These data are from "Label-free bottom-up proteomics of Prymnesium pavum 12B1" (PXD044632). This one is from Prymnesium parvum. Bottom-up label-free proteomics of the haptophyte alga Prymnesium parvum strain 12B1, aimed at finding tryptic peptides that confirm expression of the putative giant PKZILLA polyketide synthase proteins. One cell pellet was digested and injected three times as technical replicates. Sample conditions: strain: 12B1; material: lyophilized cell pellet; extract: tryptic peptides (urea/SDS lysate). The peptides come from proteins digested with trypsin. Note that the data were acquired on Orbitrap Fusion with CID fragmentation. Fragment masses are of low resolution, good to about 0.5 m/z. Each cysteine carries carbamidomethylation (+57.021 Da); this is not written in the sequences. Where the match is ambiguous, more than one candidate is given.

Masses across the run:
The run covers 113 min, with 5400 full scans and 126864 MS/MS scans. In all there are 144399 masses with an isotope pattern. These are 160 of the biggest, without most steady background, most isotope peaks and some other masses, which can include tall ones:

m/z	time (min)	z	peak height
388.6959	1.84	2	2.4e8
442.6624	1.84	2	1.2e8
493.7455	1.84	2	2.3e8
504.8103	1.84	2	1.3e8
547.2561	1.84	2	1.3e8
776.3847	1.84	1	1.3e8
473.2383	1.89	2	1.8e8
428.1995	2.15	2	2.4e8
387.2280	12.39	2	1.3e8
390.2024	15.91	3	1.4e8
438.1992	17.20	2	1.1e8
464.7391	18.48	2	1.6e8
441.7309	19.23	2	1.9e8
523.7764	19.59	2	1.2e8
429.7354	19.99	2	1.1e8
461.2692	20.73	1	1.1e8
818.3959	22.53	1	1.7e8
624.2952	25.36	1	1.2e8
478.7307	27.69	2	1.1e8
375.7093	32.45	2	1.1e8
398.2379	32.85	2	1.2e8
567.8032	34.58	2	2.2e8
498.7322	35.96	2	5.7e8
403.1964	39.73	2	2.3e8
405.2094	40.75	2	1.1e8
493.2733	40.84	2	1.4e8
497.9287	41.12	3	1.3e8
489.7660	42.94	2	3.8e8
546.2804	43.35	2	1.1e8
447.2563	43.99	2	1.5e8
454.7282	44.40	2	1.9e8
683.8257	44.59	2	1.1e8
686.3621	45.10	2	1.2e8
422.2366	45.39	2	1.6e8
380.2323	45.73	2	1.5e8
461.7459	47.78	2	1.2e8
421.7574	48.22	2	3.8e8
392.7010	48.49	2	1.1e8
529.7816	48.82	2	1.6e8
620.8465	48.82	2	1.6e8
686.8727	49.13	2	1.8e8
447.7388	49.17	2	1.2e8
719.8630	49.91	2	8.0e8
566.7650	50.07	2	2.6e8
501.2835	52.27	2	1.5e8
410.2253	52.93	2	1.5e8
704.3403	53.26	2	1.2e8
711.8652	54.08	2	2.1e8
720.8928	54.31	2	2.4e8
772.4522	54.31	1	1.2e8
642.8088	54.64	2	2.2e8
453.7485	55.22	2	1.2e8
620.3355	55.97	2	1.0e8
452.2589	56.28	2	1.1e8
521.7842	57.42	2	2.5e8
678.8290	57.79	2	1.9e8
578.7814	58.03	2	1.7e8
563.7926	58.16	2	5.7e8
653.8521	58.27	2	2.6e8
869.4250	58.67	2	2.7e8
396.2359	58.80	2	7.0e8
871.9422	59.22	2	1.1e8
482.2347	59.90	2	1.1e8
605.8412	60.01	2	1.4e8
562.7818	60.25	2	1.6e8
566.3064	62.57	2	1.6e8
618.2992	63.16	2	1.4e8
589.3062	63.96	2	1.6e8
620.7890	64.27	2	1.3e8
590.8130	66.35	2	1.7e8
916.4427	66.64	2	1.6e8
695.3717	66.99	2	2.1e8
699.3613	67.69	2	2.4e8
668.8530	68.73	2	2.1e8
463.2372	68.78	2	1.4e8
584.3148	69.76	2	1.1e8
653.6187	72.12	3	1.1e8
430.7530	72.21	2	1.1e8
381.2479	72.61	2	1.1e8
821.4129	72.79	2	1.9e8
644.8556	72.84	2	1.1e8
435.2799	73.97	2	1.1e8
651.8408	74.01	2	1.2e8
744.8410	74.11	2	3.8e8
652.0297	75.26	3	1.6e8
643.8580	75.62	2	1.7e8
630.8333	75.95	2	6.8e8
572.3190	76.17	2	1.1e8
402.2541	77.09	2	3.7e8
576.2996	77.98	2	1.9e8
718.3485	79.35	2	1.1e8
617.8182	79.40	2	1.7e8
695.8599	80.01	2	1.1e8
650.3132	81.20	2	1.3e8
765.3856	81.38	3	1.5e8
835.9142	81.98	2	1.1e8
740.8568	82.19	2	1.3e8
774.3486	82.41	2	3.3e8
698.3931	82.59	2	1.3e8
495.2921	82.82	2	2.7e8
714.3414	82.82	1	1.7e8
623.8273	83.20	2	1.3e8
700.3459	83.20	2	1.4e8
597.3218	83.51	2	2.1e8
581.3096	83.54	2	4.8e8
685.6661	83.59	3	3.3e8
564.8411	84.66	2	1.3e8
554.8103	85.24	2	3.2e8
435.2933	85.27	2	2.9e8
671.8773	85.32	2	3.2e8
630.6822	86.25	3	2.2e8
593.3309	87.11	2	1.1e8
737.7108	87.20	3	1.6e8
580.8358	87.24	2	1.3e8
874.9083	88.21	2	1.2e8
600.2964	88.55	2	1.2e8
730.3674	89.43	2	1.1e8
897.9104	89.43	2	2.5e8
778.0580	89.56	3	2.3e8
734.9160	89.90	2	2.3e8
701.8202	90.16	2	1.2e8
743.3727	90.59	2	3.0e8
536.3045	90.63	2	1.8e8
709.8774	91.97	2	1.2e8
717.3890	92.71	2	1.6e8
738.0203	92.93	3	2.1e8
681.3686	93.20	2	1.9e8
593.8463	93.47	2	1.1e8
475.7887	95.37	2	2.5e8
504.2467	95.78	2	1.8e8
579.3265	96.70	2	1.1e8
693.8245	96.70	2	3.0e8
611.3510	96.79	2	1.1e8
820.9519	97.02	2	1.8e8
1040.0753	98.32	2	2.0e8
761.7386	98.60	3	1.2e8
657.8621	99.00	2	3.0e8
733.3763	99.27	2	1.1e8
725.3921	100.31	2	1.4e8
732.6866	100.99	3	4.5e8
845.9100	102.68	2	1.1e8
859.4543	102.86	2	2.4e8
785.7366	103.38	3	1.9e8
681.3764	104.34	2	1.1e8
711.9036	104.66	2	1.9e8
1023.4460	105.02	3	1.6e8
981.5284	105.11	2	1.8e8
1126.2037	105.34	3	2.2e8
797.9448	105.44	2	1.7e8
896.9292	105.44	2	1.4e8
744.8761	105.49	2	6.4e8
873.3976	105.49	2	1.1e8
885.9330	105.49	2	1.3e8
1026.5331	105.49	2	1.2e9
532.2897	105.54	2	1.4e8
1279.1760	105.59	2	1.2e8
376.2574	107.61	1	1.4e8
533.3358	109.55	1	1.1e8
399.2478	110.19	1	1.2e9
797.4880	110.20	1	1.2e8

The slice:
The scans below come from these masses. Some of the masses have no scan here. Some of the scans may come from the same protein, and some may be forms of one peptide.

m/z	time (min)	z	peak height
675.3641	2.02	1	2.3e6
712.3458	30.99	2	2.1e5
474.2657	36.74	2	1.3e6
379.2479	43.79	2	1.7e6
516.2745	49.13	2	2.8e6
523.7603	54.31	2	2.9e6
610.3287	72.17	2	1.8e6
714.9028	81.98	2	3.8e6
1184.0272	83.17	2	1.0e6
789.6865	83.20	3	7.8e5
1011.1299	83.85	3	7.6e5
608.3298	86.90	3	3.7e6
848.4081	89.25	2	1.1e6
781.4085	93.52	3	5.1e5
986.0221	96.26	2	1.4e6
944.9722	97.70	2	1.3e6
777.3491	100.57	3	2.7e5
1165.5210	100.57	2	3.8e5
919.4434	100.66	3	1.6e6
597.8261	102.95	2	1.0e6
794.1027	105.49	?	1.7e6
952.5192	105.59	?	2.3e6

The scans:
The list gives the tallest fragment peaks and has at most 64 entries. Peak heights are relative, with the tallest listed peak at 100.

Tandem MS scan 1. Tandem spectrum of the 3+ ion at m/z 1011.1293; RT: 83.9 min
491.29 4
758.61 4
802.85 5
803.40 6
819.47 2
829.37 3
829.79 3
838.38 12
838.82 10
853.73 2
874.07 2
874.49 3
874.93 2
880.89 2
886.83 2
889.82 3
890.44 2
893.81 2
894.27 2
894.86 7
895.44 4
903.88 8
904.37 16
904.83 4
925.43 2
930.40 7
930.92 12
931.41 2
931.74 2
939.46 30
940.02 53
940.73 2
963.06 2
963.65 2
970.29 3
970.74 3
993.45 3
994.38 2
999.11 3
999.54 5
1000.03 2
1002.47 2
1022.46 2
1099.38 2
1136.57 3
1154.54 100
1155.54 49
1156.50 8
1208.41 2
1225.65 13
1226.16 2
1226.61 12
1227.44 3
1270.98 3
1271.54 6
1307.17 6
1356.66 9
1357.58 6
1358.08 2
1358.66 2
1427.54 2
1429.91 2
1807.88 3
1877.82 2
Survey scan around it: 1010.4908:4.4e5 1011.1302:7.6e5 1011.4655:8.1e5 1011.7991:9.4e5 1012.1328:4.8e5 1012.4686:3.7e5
Putative IDs:
1. AQLYTQHQYEVTAAAMAPSGCYVATGDK - strong, 90%
What each peak is: y5 at 491.29, y11 at 1154.54, y12 at 1225.65, y13 at 1356.66, b14^2+ at 802.85, b15^2+ at 838.38, b16^2+ at 904.37, b17 at 1877.82, b17^2+ at 939.46, b23^2+ at 1270.98, y11-18 at 1136.57, b17-18^2+ or b17-17^2+ at 930.92, y11 isotope at 1155.54, y13 isotope at 1357.58

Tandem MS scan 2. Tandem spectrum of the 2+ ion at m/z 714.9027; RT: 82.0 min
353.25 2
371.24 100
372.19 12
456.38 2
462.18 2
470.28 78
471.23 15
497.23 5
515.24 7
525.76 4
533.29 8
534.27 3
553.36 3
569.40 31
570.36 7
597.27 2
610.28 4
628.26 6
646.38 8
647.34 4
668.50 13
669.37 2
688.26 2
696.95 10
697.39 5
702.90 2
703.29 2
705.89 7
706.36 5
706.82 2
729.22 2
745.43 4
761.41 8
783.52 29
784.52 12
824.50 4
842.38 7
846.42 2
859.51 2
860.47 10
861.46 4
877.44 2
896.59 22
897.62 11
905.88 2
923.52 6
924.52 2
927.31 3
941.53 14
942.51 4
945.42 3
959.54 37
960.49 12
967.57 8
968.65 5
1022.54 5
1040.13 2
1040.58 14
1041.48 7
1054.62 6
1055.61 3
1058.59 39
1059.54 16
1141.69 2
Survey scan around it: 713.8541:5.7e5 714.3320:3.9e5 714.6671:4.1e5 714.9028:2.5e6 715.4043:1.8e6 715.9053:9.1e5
Putative IDs:
1. LSSSSAIDVVVPVR - very strong, 99%
What each peak is: y3 at 371.24, y4 at 470.28, y5 at 569.40, y6 at 668.50, y7 at 783.52, y8 at 896.59, y9 at 967.57, y10 at 1054.62, y11 at 1141.69, b5 at 462.18, b6 at 533.29, b7 at 646.38, b8 at 761.41, b9 at 860.47, b10 at 959.54, b11 at 1058.59, y3-18 at 353.25, b6-18 at 515.24, b9-18 at 842.38, b10-18 at 941.53, b11-18 at 1040.58, y3 isotope at 372.19, y4 isotope at 471.23, b6 isotope at 534.27, y5 isotope at 570.36, b7 isotope at 647.34, y6 isotope at 669.37, y7 isotope at 784.52, b9 isotope at 861.46, y8 isotope at 897.62, b10-18 isotope at 942.51, b10 isotope at 960.49, y9 isotope at 968.65, b11-18 isotope at 1041.48, y10 isotope at 1055.61, b11 isotope at 1059.54

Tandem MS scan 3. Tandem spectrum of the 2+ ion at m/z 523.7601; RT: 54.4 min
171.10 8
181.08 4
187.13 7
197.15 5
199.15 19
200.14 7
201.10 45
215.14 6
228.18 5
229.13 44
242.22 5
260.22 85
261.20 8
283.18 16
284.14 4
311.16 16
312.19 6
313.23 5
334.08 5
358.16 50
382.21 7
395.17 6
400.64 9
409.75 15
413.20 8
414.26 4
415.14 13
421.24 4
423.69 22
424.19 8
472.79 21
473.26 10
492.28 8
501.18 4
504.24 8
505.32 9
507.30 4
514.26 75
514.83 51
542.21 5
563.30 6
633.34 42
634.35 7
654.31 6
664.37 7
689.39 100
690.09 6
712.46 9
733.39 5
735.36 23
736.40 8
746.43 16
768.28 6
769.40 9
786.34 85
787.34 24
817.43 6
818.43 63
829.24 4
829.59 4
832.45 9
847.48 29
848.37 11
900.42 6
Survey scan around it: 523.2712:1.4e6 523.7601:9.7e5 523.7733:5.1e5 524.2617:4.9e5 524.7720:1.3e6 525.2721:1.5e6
Putative IDs:
1. DIEPSGGMIK - moderate, 70%
What each peak is: y2 at 260.22, y5 at 505.32, y7 at 689.39, y8 at 818.43, y8^2+ at 409.75, b2 at 229.13, b3 at 358.16, b5 at 542.21, b9 at 900.42, y2-18 at 242.22, b8-18 at 769.40, a2 at 201.10, parent-18^2+ at 514.83

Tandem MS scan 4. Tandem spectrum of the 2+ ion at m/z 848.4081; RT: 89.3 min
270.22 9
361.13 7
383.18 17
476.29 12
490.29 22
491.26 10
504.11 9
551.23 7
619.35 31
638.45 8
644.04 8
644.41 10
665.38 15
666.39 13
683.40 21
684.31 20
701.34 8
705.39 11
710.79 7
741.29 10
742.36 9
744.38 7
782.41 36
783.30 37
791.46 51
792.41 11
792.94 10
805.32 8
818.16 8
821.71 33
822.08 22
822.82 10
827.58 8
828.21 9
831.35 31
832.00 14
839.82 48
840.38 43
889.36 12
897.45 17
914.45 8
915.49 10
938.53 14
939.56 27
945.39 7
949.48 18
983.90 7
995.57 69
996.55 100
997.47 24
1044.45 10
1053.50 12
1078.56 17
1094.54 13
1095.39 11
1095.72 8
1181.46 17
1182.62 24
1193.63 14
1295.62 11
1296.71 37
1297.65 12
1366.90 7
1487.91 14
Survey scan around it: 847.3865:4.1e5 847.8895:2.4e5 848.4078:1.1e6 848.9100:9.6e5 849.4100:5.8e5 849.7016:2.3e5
Putative IDs:
1. DATINSVGGVYESLDR - very strong, 99%
What each peak is: y4 at 490.29, y5 at 619.35, y6 at 782.41, y8 at 938.53, y9 at 995.57, y10 at 1094.54, y12 at 1295.62, b7 at 701.34, b10 at 914.45, b3-18 at 270.22, b4-18 at 383.18, b7-18 at 683.40, b8-17 at 741.29, b10-17 at 897.45, parent-18^2+ at 839.82, parent-17^2+ at 840.38, y10 isotope at 1095.39

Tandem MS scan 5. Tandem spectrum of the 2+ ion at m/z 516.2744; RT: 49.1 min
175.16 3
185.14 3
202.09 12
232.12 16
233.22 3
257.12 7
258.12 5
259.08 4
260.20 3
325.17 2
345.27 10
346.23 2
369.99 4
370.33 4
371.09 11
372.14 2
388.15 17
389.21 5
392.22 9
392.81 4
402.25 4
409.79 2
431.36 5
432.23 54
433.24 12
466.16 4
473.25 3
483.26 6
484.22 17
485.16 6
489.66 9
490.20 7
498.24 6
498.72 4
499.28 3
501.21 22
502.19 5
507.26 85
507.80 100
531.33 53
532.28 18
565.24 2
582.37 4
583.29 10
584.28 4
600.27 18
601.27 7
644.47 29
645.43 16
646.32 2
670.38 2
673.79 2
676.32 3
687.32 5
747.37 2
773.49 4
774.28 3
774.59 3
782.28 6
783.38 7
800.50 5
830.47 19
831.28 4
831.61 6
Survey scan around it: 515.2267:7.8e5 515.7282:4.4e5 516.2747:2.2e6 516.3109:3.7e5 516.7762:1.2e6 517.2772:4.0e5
Putative IDs:
1. SNGEIVSIGR - very strong, 99%
What each peak is: y1 at 175.16, y2 at 232.12, y3 at 345.27, y4 at 432.23, y5 at 531.33, y6 at 644.47, y7 at 773.49, y8 at 830.47, b2 at 202.09, b4 at 388.15, b5 at 501.21, b6 at 600.27, b7 at 687.32, b8 at 800.50, b2-17 at 185.14, b4-17 at 371.09, b5-18 at 483.26, b5-17 at 484.22, b6-18 at 582.37, b6-17 at 583.29, b7-17 at 670.38, b8-17 at 783.38, parent-18^2+ at 507.26, b4-17 isotope at 372.14, b4 isotope at 389.21, y4 isotope at 433.24, b5-17 isotope at 485.16, b5 isotope at 502.19, y5 isotope at 532.28, b6-17 isotope at 584.28, b6 isotope at 601.27, y8 isotope at 831.28

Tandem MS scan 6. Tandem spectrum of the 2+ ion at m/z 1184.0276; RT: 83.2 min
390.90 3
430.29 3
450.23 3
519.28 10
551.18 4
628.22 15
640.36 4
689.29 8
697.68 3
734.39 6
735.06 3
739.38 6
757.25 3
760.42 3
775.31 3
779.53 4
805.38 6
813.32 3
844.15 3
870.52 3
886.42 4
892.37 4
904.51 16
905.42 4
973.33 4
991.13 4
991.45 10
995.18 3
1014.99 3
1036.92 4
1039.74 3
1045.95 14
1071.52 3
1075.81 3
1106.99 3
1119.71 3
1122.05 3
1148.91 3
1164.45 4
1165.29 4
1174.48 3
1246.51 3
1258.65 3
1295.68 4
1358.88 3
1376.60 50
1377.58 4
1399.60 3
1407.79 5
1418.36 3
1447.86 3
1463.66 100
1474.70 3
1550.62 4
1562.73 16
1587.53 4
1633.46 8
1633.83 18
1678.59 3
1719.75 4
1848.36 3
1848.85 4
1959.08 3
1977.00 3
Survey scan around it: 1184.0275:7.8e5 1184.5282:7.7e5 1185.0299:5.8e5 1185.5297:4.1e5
Putative IDs:
1. FEPTCVAVSPDDTCVAVGATDR - strong, 90%
What each peak is: y5 at 519.28, y7 at 689.29, y12^2+ at 640.36, y13 at 1376.60, y14 at 1463.66, y15 at 1562.73, y16 at 1633.83, y20^2+ at 1045.95, b6 at 734.39, b7 at 805.38, b8 at 904.51, b9 at 991.45, b15 at 1678.59, b17 at 1848.85, b8-18 at 886.42, b10-17 at 1071.52, b8 isotope at 905.42, y13 isotope at 1377.58

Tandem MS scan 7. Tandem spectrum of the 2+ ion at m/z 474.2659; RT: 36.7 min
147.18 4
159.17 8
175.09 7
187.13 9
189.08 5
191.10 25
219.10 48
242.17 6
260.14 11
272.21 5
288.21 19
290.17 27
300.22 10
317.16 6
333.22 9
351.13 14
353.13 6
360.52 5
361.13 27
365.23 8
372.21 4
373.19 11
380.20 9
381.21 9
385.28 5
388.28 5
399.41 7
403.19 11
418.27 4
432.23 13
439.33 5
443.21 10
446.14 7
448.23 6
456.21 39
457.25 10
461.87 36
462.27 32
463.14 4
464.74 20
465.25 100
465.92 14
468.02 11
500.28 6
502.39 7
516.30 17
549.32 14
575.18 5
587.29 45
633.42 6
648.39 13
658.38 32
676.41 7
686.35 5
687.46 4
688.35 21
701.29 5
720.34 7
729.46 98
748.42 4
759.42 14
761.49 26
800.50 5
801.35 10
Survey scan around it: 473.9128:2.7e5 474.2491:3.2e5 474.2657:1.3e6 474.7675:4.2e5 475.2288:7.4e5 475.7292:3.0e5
Putative IDs:
1. FAAAAQQLK - very strong, 99%
What each peak is: y1 at 147.18, y2 at 260.14, y3 at 388.28, y4 at 516.30, y5 at 587.29, y6 at 658.38, y7 at 729.46, y7^2+ at 365.23, y8 at 800.50, b2 at 219.10, b3 at 290.17, b4 at 361.13, b5 at 432.23, b7 at 688.35, b8 at 801.35, y2-18 at 242.17, b3-18 at 272.21, a2 at 191.10, a4 at 333.22, parent-18^2+ at 465.25

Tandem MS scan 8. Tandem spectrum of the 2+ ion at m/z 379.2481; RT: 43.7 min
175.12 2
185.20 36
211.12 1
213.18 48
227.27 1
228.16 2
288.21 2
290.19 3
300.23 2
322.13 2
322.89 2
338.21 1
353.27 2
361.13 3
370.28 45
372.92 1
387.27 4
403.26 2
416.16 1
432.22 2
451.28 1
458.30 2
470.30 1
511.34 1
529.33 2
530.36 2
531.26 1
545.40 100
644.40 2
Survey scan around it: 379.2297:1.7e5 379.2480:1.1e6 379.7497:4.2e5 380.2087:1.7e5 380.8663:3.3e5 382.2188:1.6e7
Putative IDs:
1. LVSAVLR - strong, 85%
2. IVSAVLR - very weak, 5%
Mass alone cannot separate the I and L versions.
What each peak is under the best match: y2 at 288.21, y3 at 387.27, y4 at 458.30, y5 at 545.40, y6^2+ at 322.89, b2 at 213.18, b3 at 300.23, a2 at 185.20, parent-18^2+ at 370.28

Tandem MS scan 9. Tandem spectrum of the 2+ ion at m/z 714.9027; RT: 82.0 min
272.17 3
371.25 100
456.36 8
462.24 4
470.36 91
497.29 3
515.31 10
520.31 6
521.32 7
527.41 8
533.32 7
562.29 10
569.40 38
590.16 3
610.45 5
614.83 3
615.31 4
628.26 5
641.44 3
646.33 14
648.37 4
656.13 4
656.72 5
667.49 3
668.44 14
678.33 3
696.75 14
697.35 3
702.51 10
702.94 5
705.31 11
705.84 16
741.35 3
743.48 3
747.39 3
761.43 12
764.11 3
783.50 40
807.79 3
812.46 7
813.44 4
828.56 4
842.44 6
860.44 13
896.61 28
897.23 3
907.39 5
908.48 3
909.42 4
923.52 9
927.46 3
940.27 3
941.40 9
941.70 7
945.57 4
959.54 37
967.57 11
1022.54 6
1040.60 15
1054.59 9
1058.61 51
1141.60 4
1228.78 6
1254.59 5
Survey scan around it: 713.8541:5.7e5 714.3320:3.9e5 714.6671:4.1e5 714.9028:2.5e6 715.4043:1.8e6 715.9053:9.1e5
Same precursor as scan 2 and at about the same time. Shared peaks include scan 2's y4, y5, y6, y7, y8, y9, y10 and y11.
Putative IDs:
1. LSSSSAIDVVVPVR - very strong, 99%
What each peak is: y3 at 371.25, y4 at 470.36, y5 at 569.40, y6 at 668.44, y7 at 783.50, y8 at 896.61, y9 at 967.57, y10 at 1054.59, y11 at 1141.60, y12 at 1228.78, y12^2+ at 614.83, b5 at 462.24, b6 at 533.32, b7 at 646.33, b8 at 761.43, b9 at 860.44, b10 at 959.54, b11 at 1058.61, b13 at 1254.59, y11-18^2+ at 562.29, b6-18 at 515.31, b7-18 at 628.26, b8-18 at 743.48, b9-18 at 842.44, b10-18 at 941.40, b11-18 at 1040.60, parent-18^2+ at 705.84

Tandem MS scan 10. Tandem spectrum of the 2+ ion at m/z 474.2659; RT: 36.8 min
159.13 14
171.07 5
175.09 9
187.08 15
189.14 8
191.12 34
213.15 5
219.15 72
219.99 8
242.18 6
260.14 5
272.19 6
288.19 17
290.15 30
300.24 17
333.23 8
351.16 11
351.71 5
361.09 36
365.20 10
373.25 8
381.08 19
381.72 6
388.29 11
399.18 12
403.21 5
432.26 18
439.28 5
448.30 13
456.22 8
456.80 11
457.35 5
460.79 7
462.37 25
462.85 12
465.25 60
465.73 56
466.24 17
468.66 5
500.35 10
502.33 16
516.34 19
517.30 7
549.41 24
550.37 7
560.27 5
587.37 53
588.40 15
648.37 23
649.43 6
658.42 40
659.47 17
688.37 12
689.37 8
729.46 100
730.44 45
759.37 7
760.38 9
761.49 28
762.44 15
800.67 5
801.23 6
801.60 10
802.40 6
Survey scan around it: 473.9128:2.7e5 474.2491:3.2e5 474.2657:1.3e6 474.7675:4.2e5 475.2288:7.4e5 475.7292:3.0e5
The same precursor as scan 7 and at about the same time. The peaks in common include scan 7's b8, y2, y3, y4, y5, y6, y7 and y7^2+.
Putative IDs:
1. FAAAAQQLK - very strong, 99%
What each peak is: y2 at 260.14, y3 at 388.29, y4 at 516.34, y5 at 587.37, y6 at 658.42, y7 at 729.46, y7^2+ at 365.20, b2 at 219.15, b3 at 290.15, b4 at 361.09, b5 at 432.26, b6 at 560.27, b7 at 688.37, b8 at 801.60, y2-18 at 242.18, b3-18 at 272.19, a2 at 191.12, a4 at 333.23, parent-18^2+ at 465.25, y4 isotope at 517.30, y5 isotope at 588.40, y6 isotope at 659.47, y7 isotope at 730.44, b8 isotope at 802.40

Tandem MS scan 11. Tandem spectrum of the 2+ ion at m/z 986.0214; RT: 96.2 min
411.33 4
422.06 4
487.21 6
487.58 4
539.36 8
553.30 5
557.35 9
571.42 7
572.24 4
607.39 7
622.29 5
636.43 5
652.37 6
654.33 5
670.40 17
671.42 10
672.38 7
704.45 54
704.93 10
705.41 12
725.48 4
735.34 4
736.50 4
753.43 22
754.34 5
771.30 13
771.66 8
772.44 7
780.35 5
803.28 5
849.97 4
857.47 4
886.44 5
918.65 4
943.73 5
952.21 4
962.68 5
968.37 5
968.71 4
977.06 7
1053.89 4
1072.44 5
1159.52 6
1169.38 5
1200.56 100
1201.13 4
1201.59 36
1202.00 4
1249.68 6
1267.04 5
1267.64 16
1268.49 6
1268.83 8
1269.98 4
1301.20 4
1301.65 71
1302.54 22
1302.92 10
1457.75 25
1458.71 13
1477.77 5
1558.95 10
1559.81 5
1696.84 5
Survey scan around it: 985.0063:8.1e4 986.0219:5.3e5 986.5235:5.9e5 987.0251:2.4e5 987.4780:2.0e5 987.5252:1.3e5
Putative IDs:
1. LSLVTGVTPGQDVPLSMEK - very strong, 99%
What each peak is: y5 at 607.39, y6 at 704.45, y7 at 803.28, y8 at 918.65, y11 at 1200.56, y12 at 1301.65, y14 at 1457.75, y15 at 1558.95, b6 at 571.42, b7 at 670.40, b8 at 771.30, b13 at 1267.64, b15 at 1477.77, b6-18 at 553.30, b7-18 at 652.37, b8-18 at 753.43, b13-18 at 1249.68, parent-18^2+ at 977.06, b8-18 isotope at 754.34, b13 isotope at 1268.49, y12 isotope at 1302.54, y14 isotope at 1458.71, y15 isotope at 1559.81

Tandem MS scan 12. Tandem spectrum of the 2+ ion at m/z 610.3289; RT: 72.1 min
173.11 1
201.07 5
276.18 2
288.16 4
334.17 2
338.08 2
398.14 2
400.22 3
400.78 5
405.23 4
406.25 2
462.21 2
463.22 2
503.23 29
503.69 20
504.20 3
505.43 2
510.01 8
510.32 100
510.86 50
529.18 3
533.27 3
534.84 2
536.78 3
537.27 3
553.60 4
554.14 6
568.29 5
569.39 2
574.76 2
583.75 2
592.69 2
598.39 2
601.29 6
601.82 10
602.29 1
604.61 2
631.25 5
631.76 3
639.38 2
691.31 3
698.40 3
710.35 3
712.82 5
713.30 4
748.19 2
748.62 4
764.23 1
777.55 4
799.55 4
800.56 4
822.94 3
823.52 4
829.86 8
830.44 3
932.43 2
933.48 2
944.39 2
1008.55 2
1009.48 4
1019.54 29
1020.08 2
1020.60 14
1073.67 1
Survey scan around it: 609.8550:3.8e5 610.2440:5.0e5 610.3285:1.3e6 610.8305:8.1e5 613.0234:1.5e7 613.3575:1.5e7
Putative IDs:
1. TVPVIADDYVK - moderate, 70%
What each peak is: y6 at 710.35, y7 at 823.52, y9 at 1019.54, b2 at 201.07, b5 at 510.32, parent-18^2+ at 601.29

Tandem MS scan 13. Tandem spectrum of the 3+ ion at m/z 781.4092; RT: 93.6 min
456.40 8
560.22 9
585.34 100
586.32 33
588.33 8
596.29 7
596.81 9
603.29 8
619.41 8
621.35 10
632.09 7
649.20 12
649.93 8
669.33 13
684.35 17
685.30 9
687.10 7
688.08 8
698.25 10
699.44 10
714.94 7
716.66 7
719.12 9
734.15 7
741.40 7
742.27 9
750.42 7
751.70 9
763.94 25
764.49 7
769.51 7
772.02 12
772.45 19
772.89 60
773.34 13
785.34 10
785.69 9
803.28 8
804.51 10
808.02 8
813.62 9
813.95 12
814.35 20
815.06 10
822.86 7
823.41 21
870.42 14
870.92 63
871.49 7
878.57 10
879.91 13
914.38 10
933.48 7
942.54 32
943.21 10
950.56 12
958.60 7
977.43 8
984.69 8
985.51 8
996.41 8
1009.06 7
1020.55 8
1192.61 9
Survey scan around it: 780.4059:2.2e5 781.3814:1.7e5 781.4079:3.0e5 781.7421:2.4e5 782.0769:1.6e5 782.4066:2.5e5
Putative IDs:
1. AALAVSRPMTAVEMESLPLAER - strong, 90%
What each peak is: y5 at 585.34, y6 at 698.25, y7 at 785.34, y8 at 914.38, b7 at 669.33, b13^2+ at 649.20, b16^2+ at 822.86, b19^2+ at 984.69, b16-18^2+ at 813.95, b17-18^2+ at 870.42, y5 isotope at 586.32

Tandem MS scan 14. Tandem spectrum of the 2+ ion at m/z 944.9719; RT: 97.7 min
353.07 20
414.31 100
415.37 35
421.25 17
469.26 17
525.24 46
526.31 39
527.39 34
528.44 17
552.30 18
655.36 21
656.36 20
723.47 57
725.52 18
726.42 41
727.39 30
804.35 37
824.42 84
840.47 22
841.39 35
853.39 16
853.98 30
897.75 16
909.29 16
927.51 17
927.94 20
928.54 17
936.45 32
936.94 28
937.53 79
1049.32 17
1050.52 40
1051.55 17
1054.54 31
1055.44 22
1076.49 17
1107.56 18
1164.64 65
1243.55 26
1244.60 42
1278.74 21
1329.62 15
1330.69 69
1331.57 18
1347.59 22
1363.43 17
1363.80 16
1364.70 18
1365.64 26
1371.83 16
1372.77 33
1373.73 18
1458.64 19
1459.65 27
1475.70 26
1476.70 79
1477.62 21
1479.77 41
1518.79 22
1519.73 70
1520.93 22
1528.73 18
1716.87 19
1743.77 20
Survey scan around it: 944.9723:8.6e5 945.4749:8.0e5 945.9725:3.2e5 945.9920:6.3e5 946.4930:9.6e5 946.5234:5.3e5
Putative IDs:
1. SPSVFQCDELAQLPAVK - very strong, 99%
What each peak is: y4 at 414.31, y6 at 655.36, y7 at 726.42, y11 at 1243.55, y12 at 1371.83, y13 at 1518.79, b9 at 1050.52, b13 at 1475.70, b4-18 at 353.07, b13-17 at 1458.64, parent-18^2+ at 936.45, y4 isotope at 415.37, b9 isotope at 1051.55

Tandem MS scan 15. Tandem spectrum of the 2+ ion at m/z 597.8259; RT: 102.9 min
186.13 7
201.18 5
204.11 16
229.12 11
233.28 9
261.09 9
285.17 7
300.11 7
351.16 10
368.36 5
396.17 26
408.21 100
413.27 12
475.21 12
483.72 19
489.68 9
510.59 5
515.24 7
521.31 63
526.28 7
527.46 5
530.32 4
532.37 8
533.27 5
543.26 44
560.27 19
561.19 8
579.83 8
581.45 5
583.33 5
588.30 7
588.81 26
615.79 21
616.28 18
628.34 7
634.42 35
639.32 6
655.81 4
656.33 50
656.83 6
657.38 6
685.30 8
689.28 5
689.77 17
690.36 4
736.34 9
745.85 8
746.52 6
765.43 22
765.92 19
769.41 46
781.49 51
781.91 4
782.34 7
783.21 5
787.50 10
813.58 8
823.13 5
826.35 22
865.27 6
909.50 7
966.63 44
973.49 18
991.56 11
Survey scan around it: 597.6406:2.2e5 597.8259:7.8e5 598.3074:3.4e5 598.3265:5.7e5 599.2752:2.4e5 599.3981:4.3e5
Putative IDs:
1. EVGQFLLGFGK - very strong, 99%
What each peak is: y2 at 204.11, y3 at 351.16, y4 at 408.21, y5 at 521.31, y5^2+ at 261.09, y6 at 634.42, y7 at 781.49, y8 at 909.50, y9 at 966.63, y9^2+ at 483.72, b2 at 229.12, b7 at 787.50, b9 at 991.56, y2-18 at 186.13, b4-18 at 396.17, b5-18 at 543.26, b6-18 at 656.33, b7-18 at 769.41, b8-18 at 826.35, b9-18 at 973.49, a2 at 201.18, parent-18^2+ at 588.81

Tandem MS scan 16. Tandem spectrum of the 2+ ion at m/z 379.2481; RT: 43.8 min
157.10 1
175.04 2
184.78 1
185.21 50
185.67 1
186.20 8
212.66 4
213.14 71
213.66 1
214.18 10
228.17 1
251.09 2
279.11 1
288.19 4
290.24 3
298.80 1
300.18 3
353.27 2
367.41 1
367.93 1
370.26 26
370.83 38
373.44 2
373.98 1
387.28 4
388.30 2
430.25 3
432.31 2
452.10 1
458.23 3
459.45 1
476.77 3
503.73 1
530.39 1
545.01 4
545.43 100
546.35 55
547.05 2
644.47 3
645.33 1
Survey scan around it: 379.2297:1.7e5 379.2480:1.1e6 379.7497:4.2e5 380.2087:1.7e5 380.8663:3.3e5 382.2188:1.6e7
The same precursor as scan 8 and at about the same time. The peaks in common include that scan's b2, b3, y2, y3, y4 and y5.
Putative IDs:
1. LVSAVLR - strong, 85%
2. IVSAVLR - very weak, 5%
Mass alone cannot separate the I and L versions.
What each peak is under the best match: y2 at 288.19, y3 at 387.28, y4 at 458.23, y5 at 545.43, y6 at 644.47, b2 at 213.14, b3 at 300.18, a2 at 185.21, y6 isotope at 645.33

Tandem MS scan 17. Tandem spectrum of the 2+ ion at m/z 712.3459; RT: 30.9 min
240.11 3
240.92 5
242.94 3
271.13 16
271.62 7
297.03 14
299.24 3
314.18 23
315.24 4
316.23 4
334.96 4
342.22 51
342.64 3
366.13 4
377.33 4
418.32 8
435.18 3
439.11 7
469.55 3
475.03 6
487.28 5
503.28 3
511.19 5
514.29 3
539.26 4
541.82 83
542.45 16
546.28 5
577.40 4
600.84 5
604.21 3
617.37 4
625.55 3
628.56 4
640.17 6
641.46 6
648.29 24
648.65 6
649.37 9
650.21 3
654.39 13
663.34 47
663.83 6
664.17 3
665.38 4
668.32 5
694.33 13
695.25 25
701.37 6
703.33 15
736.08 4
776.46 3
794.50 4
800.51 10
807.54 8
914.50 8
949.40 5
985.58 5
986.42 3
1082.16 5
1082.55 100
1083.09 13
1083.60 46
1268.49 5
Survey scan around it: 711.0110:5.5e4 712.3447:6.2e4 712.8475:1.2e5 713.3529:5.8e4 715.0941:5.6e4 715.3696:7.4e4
Putative IDs:
1. AAAGAPPEAAAAGGEGR - very strong, 99%
What each peak is: y4 at 418.32, y6 at 546.28, y7 at 617.37, y11 at 985.58, y12 at 1082.55, y12^2+ at 541.82, y13^2+ at 577.40, y15^2+ at 641.46, b4 at 271.13, b5 at 342.22, b8 at 665.38, b10 at 807.54, b12 at 949.40, a5 at 314.18, parent-18^2+ at 703.33, y11 isotope at 986.42

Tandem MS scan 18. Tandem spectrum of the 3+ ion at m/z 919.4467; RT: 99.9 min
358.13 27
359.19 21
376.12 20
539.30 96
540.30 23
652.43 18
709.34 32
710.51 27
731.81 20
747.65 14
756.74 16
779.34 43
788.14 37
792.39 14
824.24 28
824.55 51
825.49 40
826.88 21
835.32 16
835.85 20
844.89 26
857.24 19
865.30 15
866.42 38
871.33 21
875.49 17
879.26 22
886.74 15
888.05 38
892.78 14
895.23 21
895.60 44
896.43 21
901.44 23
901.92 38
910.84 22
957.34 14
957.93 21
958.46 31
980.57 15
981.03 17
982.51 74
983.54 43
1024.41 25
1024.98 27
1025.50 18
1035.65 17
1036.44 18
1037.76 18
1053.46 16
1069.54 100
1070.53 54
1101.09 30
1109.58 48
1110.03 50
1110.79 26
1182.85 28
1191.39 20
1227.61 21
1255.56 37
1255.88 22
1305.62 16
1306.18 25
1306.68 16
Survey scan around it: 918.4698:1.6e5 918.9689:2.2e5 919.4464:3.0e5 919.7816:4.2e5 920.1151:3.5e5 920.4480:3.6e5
Putative IDs:
1. SNGEIVSIGRDDSMLISSADGIYQTK - very strong, 99%
What each peak is: y3 at 376.12, y4 at 539.30, y5 at 652.43, y6 at 709.34, y7 at 824.55, y8 at 895.60, y9 at 982.51, y10 at 1069.54, y19^2+ at 1035.65, b14^2+ at 731.81, b15^2+ at 788.14, b16^2+ at 844.89, b17^2+ at 888.05, b20^2+ at 1024.98, b21^2+ at 1053.46, b22^2+ at 1110.03, b23^2+ at 1191.39, b24^2+ at 1255.56, b25^2+ at 1305.62, y3-18 at 358.13, y4 isotope at 540.30, y8 isotope at 896.43, y9 isotope at 983.54, y10 isotope at 1070.53

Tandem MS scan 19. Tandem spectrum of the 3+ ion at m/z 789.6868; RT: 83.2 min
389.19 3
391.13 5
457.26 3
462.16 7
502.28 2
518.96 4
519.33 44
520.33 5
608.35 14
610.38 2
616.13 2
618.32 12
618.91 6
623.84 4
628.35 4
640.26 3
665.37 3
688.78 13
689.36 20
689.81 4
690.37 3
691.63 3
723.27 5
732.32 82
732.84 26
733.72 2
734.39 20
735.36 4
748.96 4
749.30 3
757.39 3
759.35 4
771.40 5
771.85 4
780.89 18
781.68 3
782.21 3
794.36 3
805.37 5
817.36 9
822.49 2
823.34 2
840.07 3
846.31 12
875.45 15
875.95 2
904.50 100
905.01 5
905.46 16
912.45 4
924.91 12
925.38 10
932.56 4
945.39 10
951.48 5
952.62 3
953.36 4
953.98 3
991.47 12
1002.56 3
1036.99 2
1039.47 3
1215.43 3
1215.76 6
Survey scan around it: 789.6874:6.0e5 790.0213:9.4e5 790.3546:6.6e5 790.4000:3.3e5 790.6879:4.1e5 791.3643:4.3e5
The same neutral mass as scan 6, in a different charge state and at about the same time. The peaks in common include scan 6's b6, b7, b8, b9, y5, y7 and y12^2+.
Putative IDs:
1. FEPTCVAVSPDDTCVAVGATDR - strong, 90%
What each peak is: y3 at 391.13, y4 at 462.16, y5 at 519.33, y6 at 618.32, y7 at 689.36, y12^2+ at 640.26, y13^2+ at 688.78, y14^2+ at 732.32, y16^2+ at 817.36, b6 at 734.39, b7 at 805.37, b8 at 904.50, b9 at 991.47, b16^2+ at 875.45, b17^2+ at 924.91, y5-17 at 502.28, b4-18 at 457.26, y5 isotope at 520.33, b6 isotope at 735.36

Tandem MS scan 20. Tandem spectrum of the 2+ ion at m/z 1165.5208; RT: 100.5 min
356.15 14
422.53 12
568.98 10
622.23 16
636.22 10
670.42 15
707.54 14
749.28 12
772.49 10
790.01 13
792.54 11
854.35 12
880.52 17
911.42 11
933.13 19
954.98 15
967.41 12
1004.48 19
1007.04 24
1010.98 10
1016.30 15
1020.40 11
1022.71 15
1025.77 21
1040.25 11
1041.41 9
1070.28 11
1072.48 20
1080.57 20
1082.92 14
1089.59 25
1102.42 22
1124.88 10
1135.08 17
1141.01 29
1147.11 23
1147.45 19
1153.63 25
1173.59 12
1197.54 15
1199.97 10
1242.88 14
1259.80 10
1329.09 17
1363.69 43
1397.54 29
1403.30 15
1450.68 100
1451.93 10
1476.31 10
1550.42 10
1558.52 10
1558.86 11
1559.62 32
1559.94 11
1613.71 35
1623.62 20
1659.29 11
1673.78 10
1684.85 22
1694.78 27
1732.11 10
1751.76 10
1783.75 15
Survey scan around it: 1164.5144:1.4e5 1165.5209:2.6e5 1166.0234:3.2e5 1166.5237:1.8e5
Putative IDs:
1. DAISCVAYSPDSMLLASGCANK - strong, 90%
What each peak is: y6 at 636.22, y7 at 707.54, y13 at 1363.69, y14 at 1450.68, y15 at 1613.71, y16 at 1684.85, y17 at 1783.75, y19^2+ at 1016.30, y20^2+ at 1072.48, b8 at 880.52, b9 at 967.41, b13 at 1397.54, b15 at 1623.62, b16 at 1694.78

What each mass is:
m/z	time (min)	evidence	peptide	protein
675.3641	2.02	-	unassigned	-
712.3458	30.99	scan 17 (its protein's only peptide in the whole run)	AAAGAPPEAAAAGGEGR	PDZ domain-containing protein (A0AB34J0Q9) (rests on one peptide)
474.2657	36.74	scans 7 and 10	FAAAAQQLK	Eukaryotic translation initiation factor 3 subunit M (A0AB34IWK1)
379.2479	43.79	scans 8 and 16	LVSAVLR	Eukaryotic translation initiation factor 3 subunit M (A0AB34IWK1)
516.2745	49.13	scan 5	SNGEIVSIGR	Intraflagellar transport protein 122 homolog (A0AB34K4D8)
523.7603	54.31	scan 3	DIEPSGGMIK (uncertain)	Intraflagellar transport protein 122 homolog (A0AB34K4D8), if the peptide is right
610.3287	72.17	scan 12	TVPVIADDYVK (uncertain)	valine--tRNA ligase (A0AB34IJ22), if the peptide is right
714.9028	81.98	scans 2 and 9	LSSSSAIDVVVPVR	Intraflagellar transport protein 122 homolog (A0AB34K4D8)
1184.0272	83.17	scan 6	FEPTCVAVSPDDTCVAVGATDR	Intraflagellar transport protein 122 homolog (A0AB34K4D8)
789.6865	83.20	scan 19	FEPTCVAVSPDDTCVAVGATDR	Intraflagellar transport protein 122 homolog (A0AB34K4D8)
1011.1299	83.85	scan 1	AQLYTQHQYEVTAAAMAPSGCYVATGDK	Intraflagellar transport protein 122 homolog (A0AB34K4D8)
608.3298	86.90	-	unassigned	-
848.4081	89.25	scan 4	DATINSVGGVYESLDR	valine--tRNA ligase (A0AB34IJ22)
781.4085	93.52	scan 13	AALAVSRPMTAVEMESLPLAER	valine--tRNA ligase (A0AB34IJ22)
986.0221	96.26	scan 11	LSLVTGVTPGQDVPLSMEK	valine--tRNA ligase (A0AB34IJ22)
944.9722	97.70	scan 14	SPSVFQCDELAQLPAVK	Eukaryotic translation initiation factor 3 subunit M (A0AB34IWK1)
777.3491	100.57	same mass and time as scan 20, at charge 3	DAISCVAYSPDSMLLASGCANK	Intraflagellar transport protein 122 homolog (A0AB34K4D8)
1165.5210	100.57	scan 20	DAISCVAYSPDSMLLASGCANK	Intraflagellar transport protein 122 homolog (A0AB34K4D8)
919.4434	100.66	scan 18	SNGEIVSIGRDDSMLISSADGIYQTK	Intraflagellar transport protein 122 homolog (A0AB34K4D8)
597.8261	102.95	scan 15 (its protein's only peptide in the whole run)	EVGQFLLGFGK	Uncharacterized protein (A0AB34K7Z0) (rests on one peptide)
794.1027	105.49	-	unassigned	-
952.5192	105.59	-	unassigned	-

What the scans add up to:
- Scans 1, 2, 5, 6, 9, 18, 19 and 20: 6 peptides of Intraflagellar transport protein 122 homolog (AB1Y20_010272, A0AB34K4D8). These scans cover residues 57-84, 387-412, 440-475 and 496-517 of its 613 residues. Scan 3 may belong here too.
- Scans 4, 11 and 13: 3 peptides of valine--tRNA ligase (AB1Y20_012672, A0AB34IJ22). These scans cover residues 390-405, 644-662 and 693-714 of its 992 residues. Scan 12 may belong here too.
- Scans 7, 8, 10, 14 and 16: 3 peptides of Eukaryotic translation initiation factor 3 subunit M (AB1Y20_004455, A0AB34IWK1). These scans cover residues 153-161, 232-238 and 242-258 of its 411 residues.